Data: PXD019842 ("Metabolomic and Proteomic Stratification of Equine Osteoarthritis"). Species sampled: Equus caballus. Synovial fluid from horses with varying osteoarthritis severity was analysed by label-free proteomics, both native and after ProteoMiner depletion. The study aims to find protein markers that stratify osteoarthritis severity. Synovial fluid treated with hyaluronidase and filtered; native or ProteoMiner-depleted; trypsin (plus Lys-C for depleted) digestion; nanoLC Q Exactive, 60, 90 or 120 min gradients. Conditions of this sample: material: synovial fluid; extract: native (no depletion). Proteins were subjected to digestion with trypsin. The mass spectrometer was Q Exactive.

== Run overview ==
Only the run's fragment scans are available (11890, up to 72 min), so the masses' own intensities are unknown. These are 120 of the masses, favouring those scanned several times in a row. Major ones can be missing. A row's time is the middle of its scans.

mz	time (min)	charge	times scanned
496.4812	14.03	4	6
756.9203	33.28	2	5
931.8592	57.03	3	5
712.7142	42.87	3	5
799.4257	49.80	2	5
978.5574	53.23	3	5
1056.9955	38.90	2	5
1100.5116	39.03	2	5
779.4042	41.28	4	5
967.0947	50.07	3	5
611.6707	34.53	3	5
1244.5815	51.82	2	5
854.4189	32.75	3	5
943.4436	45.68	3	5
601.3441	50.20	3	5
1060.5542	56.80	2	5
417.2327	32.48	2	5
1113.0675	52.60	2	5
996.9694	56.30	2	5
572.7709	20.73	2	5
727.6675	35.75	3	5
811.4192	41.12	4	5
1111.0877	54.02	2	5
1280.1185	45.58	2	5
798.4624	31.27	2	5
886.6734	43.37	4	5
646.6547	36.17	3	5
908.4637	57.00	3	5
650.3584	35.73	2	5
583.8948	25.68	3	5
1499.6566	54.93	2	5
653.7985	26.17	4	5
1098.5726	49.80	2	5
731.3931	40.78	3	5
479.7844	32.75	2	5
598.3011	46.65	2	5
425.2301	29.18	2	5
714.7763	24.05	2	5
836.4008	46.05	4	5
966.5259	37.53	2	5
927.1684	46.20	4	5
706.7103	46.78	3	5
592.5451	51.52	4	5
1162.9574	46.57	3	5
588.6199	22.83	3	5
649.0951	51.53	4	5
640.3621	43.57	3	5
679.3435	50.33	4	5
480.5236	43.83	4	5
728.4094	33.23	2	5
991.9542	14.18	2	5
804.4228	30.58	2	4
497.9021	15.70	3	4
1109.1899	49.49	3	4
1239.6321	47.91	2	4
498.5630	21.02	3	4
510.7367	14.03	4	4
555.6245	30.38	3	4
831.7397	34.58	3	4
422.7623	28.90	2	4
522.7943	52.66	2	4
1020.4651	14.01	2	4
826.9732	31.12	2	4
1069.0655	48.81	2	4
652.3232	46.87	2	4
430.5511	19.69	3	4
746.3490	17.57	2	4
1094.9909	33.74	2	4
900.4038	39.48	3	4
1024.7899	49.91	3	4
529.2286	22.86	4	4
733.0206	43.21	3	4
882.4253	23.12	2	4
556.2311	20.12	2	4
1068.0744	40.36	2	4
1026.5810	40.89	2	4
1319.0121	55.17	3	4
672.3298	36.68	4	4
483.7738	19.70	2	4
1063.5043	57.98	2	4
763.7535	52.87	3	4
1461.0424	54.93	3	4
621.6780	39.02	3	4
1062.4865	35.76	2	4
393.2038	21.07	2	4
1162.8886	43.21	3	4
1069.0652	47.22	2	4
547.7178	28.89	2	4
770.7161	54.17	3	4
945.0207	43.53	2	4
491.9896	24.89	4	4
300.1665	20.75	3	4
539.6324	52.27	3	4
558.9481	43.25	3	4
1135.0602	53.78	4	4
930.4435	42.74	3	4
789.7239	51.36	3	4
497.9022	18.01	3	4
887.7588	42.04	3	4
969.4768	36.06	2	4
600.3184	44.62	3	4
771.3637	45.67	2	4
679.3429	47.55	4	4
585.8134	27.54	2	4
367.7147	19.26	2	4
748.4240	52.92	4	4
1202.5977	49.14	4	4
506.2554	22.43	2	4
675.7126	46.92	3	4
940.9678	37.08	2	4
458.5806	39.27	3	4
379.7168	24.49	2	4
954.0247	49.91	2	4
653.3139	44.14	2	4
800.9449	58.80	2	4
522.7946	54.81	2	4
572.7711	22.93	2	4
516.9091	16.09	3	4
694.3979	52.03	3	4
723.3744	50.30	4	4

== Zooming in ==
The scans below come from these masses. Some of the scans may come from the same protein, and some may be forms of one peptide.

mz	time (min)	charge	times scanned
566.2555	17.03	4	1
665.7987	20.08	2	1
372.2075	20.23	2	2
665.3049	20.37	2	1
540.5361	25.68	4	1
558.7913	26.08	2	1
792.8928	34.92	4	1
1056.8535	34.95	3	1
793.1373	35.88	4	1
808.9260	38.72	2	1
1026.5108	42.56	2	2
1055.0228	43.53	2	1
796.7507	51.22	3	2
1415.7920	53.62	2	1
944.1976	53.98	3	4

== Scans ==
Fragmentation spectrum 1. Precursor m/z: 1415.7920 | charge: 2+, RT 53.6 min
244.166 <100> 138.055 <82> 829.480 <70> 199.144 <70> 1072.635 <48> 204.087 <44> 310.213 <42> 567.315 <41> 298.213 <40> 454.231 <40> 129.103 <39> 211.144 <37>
Rank 1: VVVLDENFYPLNELIPLVYIKDPK
Probability correct: 60%
Interpreted peaks: y2 +PK at 244.166 | y9 at 1072.635 | b2 +VV at 199.144 | b3 +V at 298.213 | y1-H2O at 129.103 | internal PLV at 310.213 | internal PLNE at 454.231 | internal PLNEL at 567.315

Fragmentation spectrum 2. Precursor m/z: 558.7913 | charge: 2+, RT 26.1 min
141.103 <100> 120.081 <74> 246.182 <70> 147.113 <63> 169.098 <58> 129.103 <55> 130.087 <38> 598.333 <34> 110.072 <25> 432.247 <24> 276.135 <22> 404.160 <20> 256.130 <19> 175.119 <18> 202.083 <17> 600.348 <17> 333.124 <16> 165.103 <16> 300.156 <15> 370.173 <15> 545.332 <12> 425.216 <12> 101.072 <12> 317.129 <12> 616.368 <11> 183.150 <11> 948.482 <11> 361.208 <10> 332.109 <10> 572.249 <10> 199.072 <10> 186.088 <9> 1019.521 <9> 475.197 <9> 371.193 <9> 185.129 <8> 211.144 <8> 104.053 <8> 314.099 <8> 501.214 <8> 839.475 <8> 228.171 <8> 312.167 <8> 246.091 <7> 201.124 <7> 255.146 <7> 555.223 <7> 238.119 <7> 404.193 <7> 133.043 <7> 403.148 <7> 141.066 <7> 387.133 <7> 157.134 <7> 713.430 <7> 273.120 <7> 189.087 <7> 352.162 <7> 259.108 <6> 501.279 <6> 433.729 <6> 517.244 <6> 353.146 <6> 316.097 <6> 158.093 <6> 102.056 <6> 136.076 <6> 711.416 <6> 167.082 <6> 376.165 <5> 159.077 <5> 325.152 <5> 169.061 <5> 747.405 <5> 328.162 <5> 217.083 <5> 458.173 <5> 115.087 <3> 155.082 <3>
Rank 1: PASNMAIADVK
Probability correct: 99%
Interpreted peaks: y1 +K at 147.113 | y2 +V at 246.182 | y3 +D at 361.208 | y4 +A at 432.247 | y5 +I at 545.332 | y6 +A at 616.368 | y7 +M at 747.405 | y9 +SN at 948.482 | y10 +A at 1019.521 | b2 +PA at 169.098 | b3 +S at 256.130 | b4 +N at 370.173 | b5 +M at 501.214 | b6 +A at 572.249 | y1-H2O at 129.103 | y1-NH3 at 130.087 | y2-H2O at 228.171 | b3-H2O at 238.119 | b4-H2O at 352.162 | b4-NH3 at 353.146 | b6-NH3 at 555.223 | a2 at 141.103 | internal AS-H2O at 141.066 | internal AI-CO at 157.134 | internal AS at 159.077 | internal AI at 185.129 | internal SN at 202.083 | internal NM at 246.091 | internal ASN at 273.120 | internal IAD at 300.156 | internal NMA at 317.129 | internal SNM at 333.124 | internal AIAD at 371.193 | internal ASNM at 404.160 | M immonium at 104.053

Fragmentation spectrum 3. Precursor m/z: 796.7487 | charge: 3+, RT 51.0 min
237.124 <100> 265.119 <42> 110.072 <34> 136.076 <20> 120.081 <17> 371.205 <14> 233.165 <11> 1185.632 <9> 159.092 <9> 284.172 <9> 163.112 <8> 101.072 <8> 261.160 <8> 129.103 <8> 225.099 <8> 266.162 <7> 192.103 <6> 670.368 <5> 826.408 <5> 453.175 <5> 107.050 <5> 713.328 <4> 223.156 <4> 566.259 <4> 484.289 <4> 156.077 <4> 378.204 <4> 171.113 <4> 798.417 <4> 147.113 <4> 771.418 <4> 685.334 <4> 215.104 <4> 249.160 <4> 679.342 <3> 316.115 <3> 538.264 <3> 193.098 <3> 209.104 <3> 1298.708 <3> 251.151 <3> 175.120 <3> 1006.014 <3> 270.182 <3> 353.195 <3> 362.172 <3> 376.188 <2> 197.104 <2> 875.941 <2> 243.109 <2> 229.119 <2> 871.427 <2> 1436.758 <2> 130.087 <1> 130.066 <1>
Rank 1: TYIFIDEAHITEALTWLSHK
Probability correct: 99%
Interpreted peaks: y1 +K at 147.113 | y2 +H at 284.172 | y3 +S at 371.205 | y4 +L at 484.289 | y5 +W at 670.368 | y6 +T at 771.418 | y10 at 1185.632 | y11 +I at 1298.708 | y15++ at 875.941 | y17++ +FI at 1006.014 | b2 +TY at 265.119 | b3 +I at 378.204 | y1-H2O at 129.103 | y1-NH3 at 130.087 | y2-H2O at 266.162 | y3-H2O at 353.195 | a2 at 237.124 | internal SH-CO at 197.104 | internal AH at 209.104 | internal HI-CO at 223.156 | internal SH at 225.099 | internal ID at 229.119 | internal IF-CO at 233.165 | internal HI at 251.151 | internal IF at 261.160 | internal DEA at 316.115 | internal FID at 376.188 | internal DEAH at 453.175 | H immonium at 110.072 | F immonium at 120.081 | Y immonium at 136.076 | W immonium at 159.092

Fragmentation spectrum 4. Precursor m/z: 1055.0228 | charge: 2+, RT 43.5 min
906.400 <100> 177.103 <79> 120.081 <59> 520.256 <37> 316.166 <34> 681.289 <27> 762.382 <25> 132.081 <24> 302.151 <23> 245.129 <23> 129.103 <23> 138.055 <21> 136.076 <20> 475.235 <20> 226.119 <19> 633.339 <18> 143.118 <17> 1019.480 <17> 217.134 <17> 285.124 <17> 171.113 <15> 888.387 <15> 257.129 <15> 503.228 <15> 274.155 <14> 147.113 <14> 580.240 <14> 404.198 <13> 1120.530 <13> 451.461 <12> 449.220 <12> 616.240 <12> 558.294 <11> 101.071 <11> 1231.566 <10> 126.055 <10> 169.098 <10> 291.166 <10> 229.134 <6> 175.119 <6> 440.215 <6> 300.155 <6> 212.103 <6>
Rank 1: [+57.0215]-FPFALEVQTLPQTC[+57.0215]EGSK
Probability correct: 75%
Interpreted peaks: y1 +K at 147.113 | y3 +GS at 291.166 | y5 +C[+57.0215]E at 580.240 | y6 +T at 681.289 | y8 +PQ at 906.400 | y9 +L at 1019.480 | y10 +T at 1120.530 | b2 +[+57.0215]-FP at 302.151 | b3 +F at 449.220 | b4 +A at 520.256 | b5 +L at 633.339 | b6 +E at 762.382 | y1-H2O at 129.103 | y8-H2O at 888.387 | y11-NH3 at 1231.566 | a1 at 177.103 | a2 at 274.155 | internal PF-CO at 217.134 | internal PQ at 226.119 | internal PF at 245.129 | internal PFA at 316.166 | internal PFALE at 558.294 | internal PQTC[+57.0215]E at 616.240 | Q immonium at 101.071 | F immonium at 120.081

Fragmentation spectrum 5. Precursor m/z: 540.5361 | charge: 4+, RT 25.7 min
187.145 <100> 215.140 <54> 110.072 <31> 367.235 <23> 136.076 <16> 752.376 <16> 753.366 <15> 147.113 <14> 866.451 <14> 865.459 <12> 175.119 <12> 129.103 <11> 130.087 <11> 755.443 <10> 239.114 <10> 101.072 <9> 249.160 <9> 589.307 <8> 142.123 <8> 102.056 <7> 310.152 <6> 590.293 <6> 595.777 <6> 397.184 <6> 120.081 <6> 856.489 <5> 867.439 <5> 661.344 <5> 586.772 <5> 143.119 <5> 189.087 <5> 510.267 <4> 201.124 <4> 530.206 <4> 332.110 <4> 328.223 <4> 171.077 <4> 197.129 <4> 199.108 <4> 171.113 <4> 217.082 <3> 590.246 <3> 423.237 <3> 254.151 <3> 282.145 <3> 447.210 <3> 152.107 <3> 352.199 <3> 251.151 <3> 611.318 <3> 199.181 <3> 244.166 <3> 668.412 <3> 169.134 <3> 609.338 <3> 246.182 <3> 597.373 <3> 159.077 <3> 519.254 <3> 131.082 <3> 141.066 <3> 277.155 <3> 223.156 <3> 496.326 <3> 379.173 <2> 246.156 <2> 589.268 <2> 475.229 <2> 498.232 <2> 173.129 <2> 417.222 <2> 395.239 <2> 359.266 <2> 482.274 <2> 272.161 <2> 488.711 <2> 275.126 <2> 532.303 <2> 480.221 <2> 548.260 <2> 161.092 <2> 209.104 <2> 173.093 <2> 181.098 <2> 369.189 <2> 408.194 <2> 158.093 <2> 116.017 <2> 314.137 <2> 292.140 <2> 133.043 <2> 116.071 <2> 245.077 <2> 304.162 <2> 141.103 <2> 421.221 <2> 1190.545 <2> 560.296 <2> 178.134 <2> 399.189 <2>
Rank 1: LTAHHTPTSEDLTSATHIVK
Probability correct: 99%
Interpreted peaks: y1 +K at 147.113 | y2 +V at 246.182 | y3 +I at 359.266 | y4 +H at 496.326 | y5 +T at 597.373 | y6 +A at 668.412 | y7 +S at 755.443 | y8 +T at 856.489 | b2 +LT at 215.140 | b4 +AH at 423.237 | b5 +H at 560.296 | b6 +T at 661.344 | b11 at 1190.545 | b11++ at 595.777 | y1-H2O at 129.103 | y1-NH3 at 130.087 | b2-H2O at 197.129 | b8-H2O++ at 421.221 | b11-H2O++ at 586.772 | a2 at 187.145 | a4 at 395.239 | a5 at 532.303 | internal SA-CO at 131.082 | internal SA-H2O at 141.066 | internal SA at 159.077 | internal TS-CO at 161.092 | internal TS-H2O at 171.077 | internal TP-CO at 171.113 | internal TA at 173.093 | internal TP-H2O at 181.098 | internal TS at 189.087 | internal TP at 199.108 | internal AH at 209.104 | internal SE at 217.082 | internal HI-CO at 223.156 | internal HT at 239.114 | internal ED at 245.077 | internal HI at 251.151 | internal HH at 275.126 | internal TAH-H2O at 292.140 | internal TAH at 310.152 | internal SED at 332.110 | internal THI at 352.199 | internal SATH at 397.184 | internal TAHH at 447.210 | E immonium at 102.056 | H immonium at 110.072

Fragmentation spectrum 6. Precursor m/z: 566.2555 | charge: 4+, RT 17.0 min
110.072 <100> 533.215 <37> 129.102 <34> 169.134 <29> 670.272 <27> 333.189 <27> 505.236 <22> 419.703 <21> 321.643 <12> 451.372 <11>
Rank 1: RTC[+57.0215]DHPVPQHGGPSC[+57.0215]AGDASR
Probability correct: 60%
Interpreted peaks: y3 +ASR at 333.189 | y5 +GD at 505.236 | b4 at 533.215 | b5 +H at 670.272 | H immonium at 110.072

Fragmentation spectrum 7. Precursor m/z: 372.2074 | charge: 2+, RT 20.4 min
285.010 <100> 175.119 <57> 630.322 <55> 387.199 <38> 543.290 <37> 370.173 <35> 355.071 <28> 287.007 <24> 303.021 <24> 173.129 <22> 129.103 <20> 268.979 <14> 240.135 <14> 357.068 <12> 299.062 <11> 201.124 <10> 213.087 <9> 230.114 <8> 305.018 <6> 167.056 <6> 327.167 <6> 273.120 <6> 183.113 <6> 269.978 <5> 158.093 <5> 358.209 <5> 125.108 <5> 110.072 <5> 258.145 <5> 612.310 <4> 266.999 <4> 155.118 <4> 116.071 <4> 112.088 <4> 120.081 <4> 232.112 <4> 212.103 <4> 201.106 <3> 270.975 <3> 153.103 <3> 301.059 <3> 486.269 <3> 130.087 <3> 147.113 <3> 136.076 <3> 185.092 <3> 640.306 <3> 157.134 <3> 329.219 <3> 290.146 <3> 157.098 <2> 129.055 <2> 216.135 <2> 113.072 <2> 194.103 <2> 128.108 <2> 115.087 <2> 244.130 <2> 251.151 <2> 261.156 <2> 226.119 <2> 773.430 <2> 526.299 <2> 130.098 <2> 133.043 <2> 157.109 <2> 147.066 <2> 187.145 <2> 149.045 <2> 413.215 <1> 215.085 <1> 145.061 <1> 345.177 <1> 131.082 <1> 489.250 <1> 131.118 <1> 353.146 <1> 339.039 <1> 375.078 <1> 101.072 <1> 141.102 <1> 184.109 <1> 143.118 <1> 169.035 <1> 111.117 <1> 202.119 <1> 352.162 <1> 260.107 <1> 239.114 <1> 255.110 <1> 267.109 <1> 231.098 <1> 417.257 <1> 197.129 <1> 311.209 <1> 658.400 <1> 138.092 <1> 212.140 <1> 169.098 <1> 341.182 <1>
Rank 1: LSGVPDR
Probability correct: 99%
Interpreted peaks: y1 +R at 175.119 | y2 +D at 290.146 | y3 +P at 387.199 | y4 +V at 486.269 | y5 +G at 543.290 | y6 +S at 630.322 | b2 +LS at 201.124 | b3 +G at 258.145 | y1-H2O at 157.109 | y1-NH3 at 158.093 | y2-NH3 at 273.120 | y3-NH3 at 370.173 | y6-H2O at 612.310 | b2-H2O at 183.113 | b3-H2O at 240.135 | a2 at 173.129 | internal GV-CO at 129.103 | internal SG at 145.061 | internal GV at 157.098 | internal PD-CO at 185.092 | internal VP at 197.129 | internal PD at 213.087 | internal SGV-H2O at 226.119 | internal SGV at 244.130 | internal SGVP at 341.182 | R-NH3 immonium at 112.088

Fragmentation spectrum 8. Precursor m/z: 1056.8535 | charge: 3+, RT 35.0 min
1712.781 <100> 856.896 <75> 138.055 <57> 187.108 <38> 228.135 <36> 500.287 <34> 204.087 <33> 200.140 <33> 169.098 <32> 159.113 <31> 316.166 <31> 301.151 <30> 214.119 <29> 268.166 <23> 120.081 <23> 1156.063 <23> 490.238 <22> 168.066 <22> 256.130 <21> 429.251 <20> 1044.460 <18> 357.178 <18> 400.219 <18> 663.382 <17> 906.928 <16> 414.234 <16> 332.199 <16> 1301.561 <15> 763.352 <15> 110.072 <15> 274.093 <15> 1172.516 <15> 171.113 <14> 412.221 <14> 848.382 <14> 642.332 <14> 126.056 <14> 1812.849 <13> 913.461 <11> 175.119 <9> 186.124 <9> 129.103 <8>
Rank 1: VSVNLEESPAFLAVPGEKEQGSHC[+57.0215]ISGNGR
Probability correct: 90%
Interpreted peaks: y1 +R at 175.119 | y5 at 490.238 | y7 +C[+57.0215]I at 763.352 | y10 +GSH at 1044.460 | y11 +Q at 1172.516 | y12 +E at 1301.561 | y16 at 1712.781 | y16++ at 856.896 | y22++ at 1156.063 | b2 +VS at 187.108 | b4 +VN at 400.219 | y16-NH3++ at 848.382 | b2-H2O at 169.098 | b3-H2O at 268.166 | a2 at 159.113 | internal AV at 171.113 | internal VN-CO at 186.124 | internal NL-CO at 200.140 | internal VN at 214.119 | internal NL at 228.135 | internal SPA at 256.130 | internal SVN at 301.151 | internal PAF at 316.166 | internal AFL at 332.199 | internal NLE at 357.178 | internal PGEK at 412.221 | internal SVNL at 414.234 | internal PAFL at 429.251 | internal PAFLA at 500.287 | H immonium at 110.072 | F immonium at 120.081

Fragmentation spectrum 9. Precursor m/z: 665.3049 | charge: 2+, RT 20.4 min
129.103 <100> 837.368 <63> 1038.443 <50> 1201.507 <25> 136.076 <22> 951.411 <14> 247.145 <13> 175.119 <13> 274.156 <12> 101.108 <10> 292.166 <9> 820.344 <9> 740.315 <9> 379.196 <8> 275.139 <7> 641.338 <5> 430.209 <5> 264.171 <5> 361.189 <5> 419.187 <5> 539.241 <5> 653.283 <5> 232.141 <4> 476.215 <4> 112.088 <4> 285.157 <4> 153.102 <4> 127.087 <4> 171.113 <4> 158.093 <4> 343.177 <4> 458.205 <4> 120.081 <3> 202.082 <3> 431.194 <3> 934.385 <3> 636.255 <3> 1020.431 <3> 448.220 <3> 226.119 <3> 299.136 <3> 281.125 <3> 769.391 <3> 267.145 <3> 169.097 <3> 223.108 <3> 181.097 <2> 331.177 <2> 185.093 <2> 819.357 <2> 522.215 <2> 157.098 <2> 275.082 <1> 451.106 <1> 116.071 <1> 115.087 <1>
Rank 1: KYSNPSNC[+57.0215]FGR
Probability correct: 99%
Interpreted peaks: y1 +R at 175.119 | y2 +G at 232.141 | y4 +C[+57.0215]F at 539.241 | y5 +N at 653.283 | y6 +S at 740.315 | y7 +P at 837.368 | y7++ at 419.187 | y8++ +N at 476.215 | y9 +S at 1038.443 | y10 +Y at 1201.507 | b2 +KY at 292.166 | b3 +S at 379.196 | y1-NH3 at 158.093 | y4-NH3 at 522.215 | y5-NH3 at 636.255 | y7-H2O at 819.357 | y7-NH3 at 820.344 | y9-H2O at 1020.431 | b2-H2O at 274.156 | b2-NH3 at 275.139 | b3-H2O at 361.189 | a1 at 101.108 | a2 at 264.171 | internal PS-CO at 157.098 | internal PS at 185.093 | internal SN at 202.082 | internal NC[+57.0215] at 275.082 | internal SNP-H2O at 281.125 | internal SNP at 299.136 | R-NH3 immonium at 112.088 | F immonium at 120.081 | Y immonium at 136.076

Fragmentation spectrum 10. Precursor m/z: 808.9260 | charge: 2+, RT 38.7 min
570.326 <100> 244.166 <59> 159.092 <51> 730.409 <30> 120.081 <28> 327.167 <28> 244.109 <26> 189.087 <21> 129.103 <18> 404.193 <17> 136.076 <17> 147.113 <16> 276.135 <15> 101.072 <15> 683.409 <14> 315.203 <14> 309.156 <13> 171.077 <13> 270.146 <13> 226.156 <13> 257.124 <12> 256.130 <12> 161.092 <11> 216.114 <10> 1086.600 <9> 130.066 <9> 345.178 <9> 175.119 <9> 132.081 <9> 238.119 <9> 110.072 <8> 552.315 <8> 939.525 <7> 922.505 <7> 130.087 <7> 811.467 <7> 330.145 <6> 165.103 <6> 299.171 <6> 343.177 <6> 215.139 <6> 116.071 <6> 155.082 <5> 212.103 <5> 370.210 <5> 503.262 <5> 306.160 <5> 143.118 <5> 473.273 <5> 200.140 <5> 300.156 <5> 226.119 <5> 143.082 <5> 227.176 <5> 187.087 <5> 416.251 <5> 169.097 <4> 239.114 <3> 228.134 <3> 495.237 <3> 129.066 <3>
Rank 1: YGASWLQQIPGTAPK
Probability correct: 99%
Interpreted peaks: y1 +K at 147.113 | y2 +P at 244.166 | y3 +A at 315.203 | y4 +T at 416.251 | y5 +G at 473.273 | y6 +P at 570.326 | y7 +I at 683.409 | y8 +Q at 811.467 | y9 +Q at 939.525 | y1-H2O at 129.103 | y1-NH3 at 130.087 | y2-H2O at 226.156 | y6-H2O at 552.315 | y9-NH3 at 922.505 | internal GA at 129.066 | internal PG at 155.082 | internal AP at 169.097 | internal PGT-H2O at 238.119 | internal PGT at 256.130 | internal QQ at 257.124 | internal TAP at 270.146 | internal PGTA at 327.167 | internal LQQ at 370.210 | Q immonium at 101.072 | Y immonium at 136.076 | W immonium at 159.092

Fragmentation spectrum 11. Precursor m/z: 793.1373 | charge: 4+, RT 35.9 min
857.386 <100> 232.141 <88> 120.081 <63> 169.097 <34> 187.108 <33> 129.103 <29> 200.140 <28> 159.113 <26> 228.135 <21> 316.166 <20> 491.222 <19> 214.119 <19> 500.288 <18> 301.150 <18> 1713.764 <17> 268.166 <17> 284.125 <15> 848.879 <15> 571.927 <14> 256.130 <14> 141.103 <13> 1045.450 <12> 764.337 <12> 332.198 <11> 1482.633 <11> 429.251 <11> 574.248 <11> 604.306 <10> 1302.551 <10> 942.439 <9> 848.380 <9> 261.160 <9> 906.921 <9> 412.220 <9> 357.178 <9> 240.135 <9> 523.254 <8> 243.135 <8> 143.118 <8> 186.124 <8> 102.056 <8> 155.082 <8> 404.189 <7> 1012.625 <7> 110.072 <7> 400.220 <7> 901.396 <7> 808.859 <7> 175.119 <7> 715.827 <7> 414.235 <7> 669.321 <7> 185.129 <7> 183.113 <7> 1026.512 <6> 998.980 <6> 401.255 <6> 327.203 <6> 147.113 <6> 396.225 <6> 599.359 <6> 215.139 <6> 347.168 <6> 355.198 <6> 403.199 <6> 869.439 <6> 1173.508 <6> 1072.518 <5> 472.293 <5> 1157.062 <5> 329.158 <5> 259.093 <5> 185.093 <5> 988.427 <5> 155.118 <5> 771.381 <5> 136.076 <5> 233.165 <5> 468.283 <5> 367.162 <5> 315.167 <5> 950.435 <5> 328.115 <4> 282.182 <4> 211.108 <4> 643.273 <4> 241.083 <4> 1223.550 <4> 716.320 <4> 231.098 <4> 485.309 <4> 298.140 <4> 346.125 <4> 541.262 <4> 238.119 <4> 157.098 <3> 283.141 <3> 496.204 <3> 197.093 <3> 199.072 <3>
Compared with scan 8, this peptide measures about 0.98 Da heavier. Recurring here: that scan's b2, b4 and y1. Moved by the same mass: that scan's y5 to 491.222, y7 to 764.337, y10 to 1045.450, y11 to 1173.508, y12 to 1302.551.
Rank 1: VSVNLEESPAFLAVPGEKEQGSHC[+57.0215]ISGN[+0.9840]GR
Probability correct: 98%
Interpreted peaks: y1 +R at 175.119 | y2 +G at 232.141 | y3 +N[+0.9840] at 347.168 | y4 +G at 404.189 | y5 +S at 491.222 | y6 +I at 604.306 | y7 +C[+57.0215] at 764.337 | y8 +H at 901.396 | y9 +S at 988.427 | y10 +G at 1045.450 | y11 +Q at 1173.508 | y12 +E at 1302.551 | y13++ +K at 715.827 | y15++ +GE at 808.859 | y16 +P at 1713.764 | y16++ at 857.386 | y16+++ at 571.927 | y17++ +V at 906.921 | y18++ +A at 942.439 | y19++ +L at 998.980 | y20++ +F at 1072.518 | b2 +VS at 187.108 | b4 +VN at 400.220 | b10 at 1026.512 | y3-H2O at 329.158 | y16-H2O++ at 848.380 | y16-NH3++ at 848.879 | b2-H2O at 169.097 | b3-H2O at 268.166 | a2 at 159.113 | internal PG at 155.082 | internal SP-CO at 157.098 | internal SP at 185.093 | internal LA at 185.129 | internal VN-CO at 186.124 | internal NL-CO at 200.140 | internal VN at 214.119 | internal LE-CO at 215.139 | internal NL at 228.135 | internal EE-CO at 231.098 | internal FL-CO at 233.165 | internal SPA-H2O at 238.119 | internal EE-H2O at 241.083 | internal LE at 243.135 | internal SPA at 256.130 | internal EE at 259.093 | internal FL at 261.160 | internal SVN-H2O at 283.141 | internal PGE at 284.125 | internal SVN at 301.150 | internal GEK at 315.167 | internal PAF at 316.166 | internal VNL at 327.203 | internal EES-H2O at 328.115 | internal AFL at 332.198 | internal EES at 346.125 | internal NLE at 357.178 | internal SPAF at 403.199 | internal PGEK at 412.220 | internal SVNL at 414.235 | internal PAFL at 429.251 | internal PAFLA at 500.288 | internal PGEKE at 541.262 | internal PAFLAV at 599.359 | internal PGEKEQ at 669.321 | E immonium at 102.056 | H immonium at 110.072 | F immonium at 120.081

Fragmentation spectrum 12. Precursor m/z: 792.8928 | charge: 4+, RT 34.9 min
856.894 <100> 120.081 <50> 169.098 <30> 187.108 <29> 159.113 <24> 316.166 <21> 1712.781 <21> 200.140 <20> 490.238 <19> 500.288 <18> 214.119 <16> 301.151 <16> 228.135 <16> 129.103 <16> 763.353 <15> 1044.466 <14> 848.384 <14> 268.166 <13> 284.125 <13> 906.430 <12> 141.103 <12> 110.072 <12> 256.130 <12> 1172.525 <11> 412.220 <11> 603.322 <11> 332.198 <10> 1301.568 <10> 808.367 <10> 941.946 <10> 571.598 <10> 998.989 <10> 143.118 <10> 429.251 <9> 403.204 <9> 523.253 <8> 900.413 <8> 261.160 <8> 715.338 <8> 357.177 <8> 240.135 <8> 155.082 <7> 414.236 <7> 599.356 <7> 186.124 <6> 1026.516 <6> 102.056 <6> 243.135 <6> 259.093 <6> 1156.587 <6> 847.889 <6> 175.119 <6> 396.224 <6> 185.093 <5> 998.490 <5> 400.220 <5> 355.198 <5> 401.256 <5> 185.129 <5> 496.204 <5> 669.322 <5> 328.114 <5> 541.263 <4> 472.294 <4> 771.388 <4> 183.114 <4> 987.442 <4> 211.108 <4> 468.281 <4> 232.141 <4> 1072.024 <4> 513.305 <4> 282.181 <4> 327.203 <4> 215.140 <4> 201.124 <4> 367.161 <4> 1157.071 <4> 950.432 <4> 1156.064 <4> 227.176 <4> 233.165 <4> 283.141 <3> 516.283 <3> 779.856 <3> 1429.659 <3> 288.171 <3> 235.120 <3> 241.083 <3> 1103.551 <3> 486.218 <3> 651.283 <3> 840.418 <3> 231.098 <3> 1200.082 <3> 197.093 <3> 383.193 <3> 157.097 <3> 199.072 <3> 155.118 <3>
Same neutral mass as scan 8, at another charge and at about the same time. The peaks in common include scan 8's y5, y7, y10, y11, y12, y16, y16++ and y22++.
Rank 1: VSVNLEESPAFLAVPGEKEQGSHC[+57.0215]ISGNGR
Probability correct: 98%
Interpreted peaks: y1 +R at 175.119 | y2 +G at 232.141 | y4 +GN at 403.204 | y5 +S at 490.238 | y6 +I at 603.322 | y7 +C[+57.0215] at 763.353 | y8 +H at 900.413 | y9 +S at 987.442 | y10 +G at 1044.466 | y11 +Q at 1172.525 | y12 +E at 1301.568 | y12++ at 651.283 | y13 +K at 1429.659 | y13++ at 715.338 | y14++ +E at 779.856 | y15++ +G at 808.367 | y16 +P at 1712.781 | y16++ at 856.894 | y16+++ at 571.598 | y17++ +V at 906.430 | y18++ +A at 941.946 | y19++ +L at 998.490 | y20++ +F at 1072.024 | y22++ +PA at 1156.064 | b2 +VS at 187.108 | b4 +VN at 400.220 | b5 +L at 513.305 | b7 +EE at 771.388 | b10 +SPA at 1026.516 | y16-H2O++ at 847.889 | y16-NH3++ at 848.384 | b2-H2O at 169.098 | b3-H2O at 268.166 | b4-NH3 at 383.193 | b8-H2O at 840.418 | a2 at 159.113 | internal PG at 155.082 | internal SP-CO at 157.097 | internal IS-H2O at 183.114 | internal SP at 185.093 | internal LA at 185.129 | internal VN-CO at 186.124 | internal NL-CO at 200.140 | internal IS at 201.124 | internal VN at 214.119 | internal LE-CO at 215.140 | internal NL at 228.135 | internal EE-CO at 231.098 | internal FL-CO at 233.165 | internal EE-H2O at 241.083 | internal LE at 243.135 | internal SPA at 256.130 | internal EE at 259.093 | internal FL at 261.160 | internal SVN-H2O at 283.141 | internal PGE at 284.125 | internal SVN at 301.151 | internal PAF at 316.166 | internal VNL at 327.203 | internal AFL at 332.198 | internal NLE at 357.177 | internal PGEK at 412.220 | internal SVNL at 414.236 | internal PAFL at 429.251 | internal NLEE at 486.218 | internal PAFLA at 500.288 | internal PGEKE at 541.263 | internal PAFLAV at 599.356 | internal PGEKEQ at 669.322 | E immonium at 102.056 | H immonium at 110.072 | F immonium at 120.081 | y19++ 13C at 998.989

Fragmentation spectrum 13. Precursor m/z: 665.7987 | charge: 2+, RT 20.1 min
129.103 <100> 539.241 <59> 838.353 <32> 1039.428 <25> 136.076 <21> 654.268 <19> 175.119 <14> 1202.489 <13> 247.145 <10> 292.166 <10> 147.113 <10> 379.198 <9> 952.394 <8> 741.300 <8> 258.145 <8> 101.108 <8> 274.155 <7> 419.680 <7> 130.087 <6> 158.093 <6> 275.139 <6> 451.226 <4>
Against scan 9, the neutral mass is about 0.99 Da heavier. Shared peaks include that scan's b2, b3, y1 and y4. Moved by the same mass, divided by the ion's charge: scan 9's y5 to 654.268, y6 to 741.300, y7 to 838.353, y7++ to 419.680, y9 to 1039.428.
Rank 1: KYSNPSN[+0.9840]C[+57.0215]FGR
Probability correct: 99%
Interpreted peaks: y1 +R at 175.119 | y4 +C[+57.0215]FG at 539.241 | y5 +N[+0.9840] at 654.268 | y6 +S at 741.300 | y7 +P at 838.353 | y7++ at 419.680 | y9 +SN at 1039.428 | y10 +Y at 1202.489 | b2 +KY at 292.166 | b3 +S at 379.198 | b8 at 952.394 | y1-NH3 at 158.093 | b2-H2O at 274.155 | b2-NH3 at 275.139 | a1 at 101.108 | Y immonium at 136.076

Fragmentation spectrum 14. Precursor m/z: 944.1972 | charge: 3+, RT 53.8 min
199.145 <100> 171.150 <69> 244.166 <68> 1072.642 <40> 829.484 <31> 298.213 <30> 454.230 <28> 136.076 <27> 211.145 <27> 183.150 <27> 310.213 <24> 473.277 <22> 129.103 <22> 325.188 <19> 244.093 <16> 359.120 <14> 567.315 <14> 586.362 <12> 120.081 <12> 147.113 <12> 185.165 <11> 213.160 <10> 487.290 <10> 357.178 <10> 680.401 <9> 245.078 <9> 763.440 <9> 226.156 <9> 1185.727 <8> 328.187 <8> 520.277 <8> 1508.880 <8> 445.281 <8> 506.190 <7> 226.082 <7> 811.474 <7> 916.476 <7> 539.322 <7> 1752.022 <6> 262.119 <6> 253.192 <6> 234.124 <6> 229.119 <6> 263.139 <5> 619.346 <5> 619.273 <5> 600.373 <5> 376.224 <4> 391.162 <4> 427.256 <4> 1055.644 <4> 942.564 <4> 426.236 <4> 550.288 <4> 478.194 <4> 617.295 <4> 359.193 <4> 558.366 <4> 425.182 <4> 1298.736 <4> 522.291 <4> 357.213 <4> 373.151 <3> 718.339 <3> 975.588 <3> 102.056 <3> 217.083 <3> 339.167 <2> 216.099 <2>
Rank 1: VVVLDENFYPLNELIPLVYIKDPK
Probability correct: 99%
Interpreted peaks: y1 +K at 147.113 | y2 +P at 244.166 | y3 +D at 359.193 | y4 +K at 487.290 | y5 +I at 600.373 | y6 +Y at 763.440 | y8 +LV at 975.588 | y9 +P at 1072.642 | y10 +I at 1185.727 | y15 at 1752.022 | b2 +VV at 199.145 | b3 +V at 298.213 | b8 at 916.476 | y1-H2O at 129.103 | y2-H2O at 226.156 | a2 at 171.150 | internal PL-CO at 183.150 | internal VL-CO at 185.165 | internal PL at 211.145 | internal VL at 213.160 | internal EN-CO at 216.099 | internal DE-CO at 217.083 | internal EN-H2O at 226.082 | internal LD at 229.119 | internal NF-CO at 234.124 | internal EN at 244.093 | internal DE at 245.078 | internal NF at 262.119 | internal VY at 263.139 | internal PLV at 310.213 | internal PLN at 325.188 | internal VLD at 328.187 | internal LNE-H2O at 339.167 | internal LNE at 357.178 | internal IKD at 357.213 | internal DEN at 359.120 | internal ENF-H2O at 373.151 | internal LVY at 376.224 | internal ENF at 391.162 | internal NFY at 425.182 | internal VVLD at 427.256 | internal PLNE at 454.230 | internal PLVY at 473.277 | internal DENF at 506.190 | internal YIKD at 520.277 | internal PLNEL at 567.315 | internal PLVYI at 586.362 | internal PLNELI at 680.401 | E immonium at 102.056 | F immonium at 120.081 | Y immonium at 136.076

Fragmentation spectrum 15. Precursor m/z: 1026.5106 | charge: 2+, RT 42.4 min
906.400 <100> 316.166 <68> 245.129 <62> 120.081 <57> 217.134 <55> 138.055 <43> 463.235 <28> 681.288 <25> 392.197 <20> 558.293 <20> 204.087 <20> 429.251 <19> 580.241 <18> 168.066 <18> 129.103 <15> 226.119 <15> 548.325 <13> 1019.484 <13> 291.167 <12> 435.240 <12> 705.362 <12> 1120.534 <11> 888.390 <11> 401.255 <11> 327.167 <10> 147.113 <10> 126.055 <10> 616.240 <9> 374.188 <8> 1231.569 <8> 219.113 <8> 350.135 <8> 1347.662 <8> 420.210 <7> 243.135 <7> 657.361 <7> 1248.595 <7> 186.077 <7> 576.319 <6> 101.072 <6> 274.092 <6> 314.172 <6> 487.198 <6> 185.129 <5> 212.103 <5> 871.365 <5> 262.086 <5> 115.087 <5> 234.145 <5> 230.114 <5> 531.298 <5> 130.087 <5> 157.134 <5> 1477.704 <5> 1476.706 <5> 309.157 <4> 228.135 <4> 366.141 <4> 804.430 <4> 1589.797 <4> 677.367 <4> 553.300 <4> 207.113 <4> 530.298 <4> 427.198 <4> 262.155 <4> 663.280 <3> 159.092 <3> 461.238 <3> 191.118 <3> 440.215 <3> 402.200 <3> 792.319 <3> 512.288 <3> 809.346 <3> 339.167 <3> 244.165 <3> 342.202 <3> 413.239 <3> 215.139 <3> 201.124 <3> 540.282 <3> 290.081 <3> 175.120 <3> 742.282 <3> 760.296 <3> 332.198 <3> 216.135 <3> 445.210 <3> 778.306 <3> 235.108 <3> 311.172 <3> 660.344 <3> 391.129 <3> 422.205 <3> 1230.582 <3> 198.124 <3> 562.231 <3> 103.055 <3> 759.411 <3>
Rank 1: FPFALEVQTLPQTC[+57.0215]EGSK
Probability correct: 99%
Interpreted peaks: y1 +K at 147.113 | y2 +S at 234.145 | y3 +G at 291.167 | y4 +E at 420.210 | y5 +C[+57.0215] at 580.241 | y6 +T at 681.288 | y7 +Q at 809.346 | y8 +P at 906.400 | y9 +L at 1019.484 | y10 +T at 1120.534 | y11 +Q at 1248.595 | y12 +V at 1347.662 | y13 +E at 1476.706 | y14 +L at 1589.797 | b2 +FP at 245.129 | b3 +F at 392.197 | b4 +A at 463.235 | b5 +L at 576.319 | b6 +E at 705.362 | b7 +V at 804.430 | y1-H2O at 129.103 | y1-NH3 at 130.087 | y2-H2O at 216.135 | y4-H2O at 402.200 | y5-H2O at 562.231 | y6-H2O at 663.280 | y7-NH3 at 792.319 | y8-H2O at 888.390 | y11-H2O at 1230.582 | y11-NH3 at 1231.569 | b3-H2O at 374.188 | a2 at 217.134 | a4 at 435.240 | a5 at 548.325 | a6 at 677.367 | internal AL-CO at 157.134 | internal AL at 185.129 | internal FA-CO at 191.118 | internal PQ-CO at 198.124 | internal QT-H2O at 212.103 | internal TL at 215.139 | internal FA at 219.113 | internal PQ at 226.119 | internal VQ at 228.135 | internal QT at 230.114 | internal LE at 243.135 | internal TC[+57.0215] at 262.086 | internal C[+57.0215]E at 290.081 | internal PQT-H2O at 309.157 | internal ALE at 314.172 | internal PFA at 316.166 | internal PQT at 327.167 | internal FAL at 332.198 | internal LEV at 342.202 | internal TC[+57.0215]E at 391.129 | internal ALEV at 413.239 | internal PFAL at 429.251 | internal FALE at 461.238 | internal PQTC[+57.0215] at 487.198 | internal PFALE at 558.293 | internal PQTC[+57.0215]E at 616.240 | internal PFALEV at 657.361 | Q immonium at 101.072 | F immonium at 120.081 | y13 13C at 1477.704

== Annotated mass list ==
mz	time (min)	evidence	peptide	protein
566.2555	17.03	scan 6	RTC[+57.0215]DHPVPQHGGPSC[+57.0215]AGDASR (uncertain)	CFP, if the peptide is right
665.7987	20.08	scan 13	KYSNPSN[+0.9840]C[+57.0215]FGR	A2M
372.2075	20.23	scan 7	LSGVPDR	Immunoglobulin V-set domain-containing protein (A0A5F5PZ33)
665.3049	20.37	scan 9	KYSNPSNC[+57.0215]FGR	A2M
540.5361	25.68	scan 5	LTAHHTPTSEDLTSATHIVK	A2M
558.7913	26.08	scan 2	PASNMAIADVK	A2M
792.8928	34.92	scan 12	VSVNLEESPAFLAVPGEKEQGSHC[+57.0215]ISGNGR	A2M
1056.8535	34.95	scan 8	VSVNLEESPAFLAVPGEKEQGSHC[+57.0215]ISGNGR	A2M
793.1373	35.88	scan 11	VSVNLEESPAFLAVPGEKEQGSHC[+57.0215]ISGN[+0.9840]GR	A2M
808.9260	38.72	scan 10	YGASWLQQIPGTAPK	Immunoglobulin V-set domain-containing protein (A0A5F5PZ33)
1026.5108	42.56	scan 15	FPFALEVQTLPQTC[+57.0215]EGSK	A2M
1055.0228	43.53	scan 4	[+57.0215]-FPFALEVQTLPQTC[+57.0215]EGSK (uncertain)	A2M, if the peptide is right
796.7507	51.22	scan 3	TYIFIDEAHITEALTWLSHK	A2M
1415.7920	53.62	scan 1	VVVLDENFYPLNELIPLVYIKDPK (uncertain)	A2M, if the peptide is right
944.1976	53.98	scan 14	VVVLDENFYPLNELIPLVYIKDPK	A2M

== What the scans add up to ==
- Scans 2, 3, 5, 8, 9, 11, 12, 13, 14 and 15: 7 peptides of Alpha-2-macroglobulin (A2M, F6RI47). These scans cover residues 148-171, 271-281, 827-856, 1057-1076, 1220-1239, 1341-1358 and 1376-1386 of its 1476 residues. Scans 1 and 4 may belong here too.
- Scans 7 and 10: 2 peptides of Immunoglobulin V-set domain-containing protein (A0A5F5PZ33). These scans cover residues 73-87 and 97-103 of its 177 residues.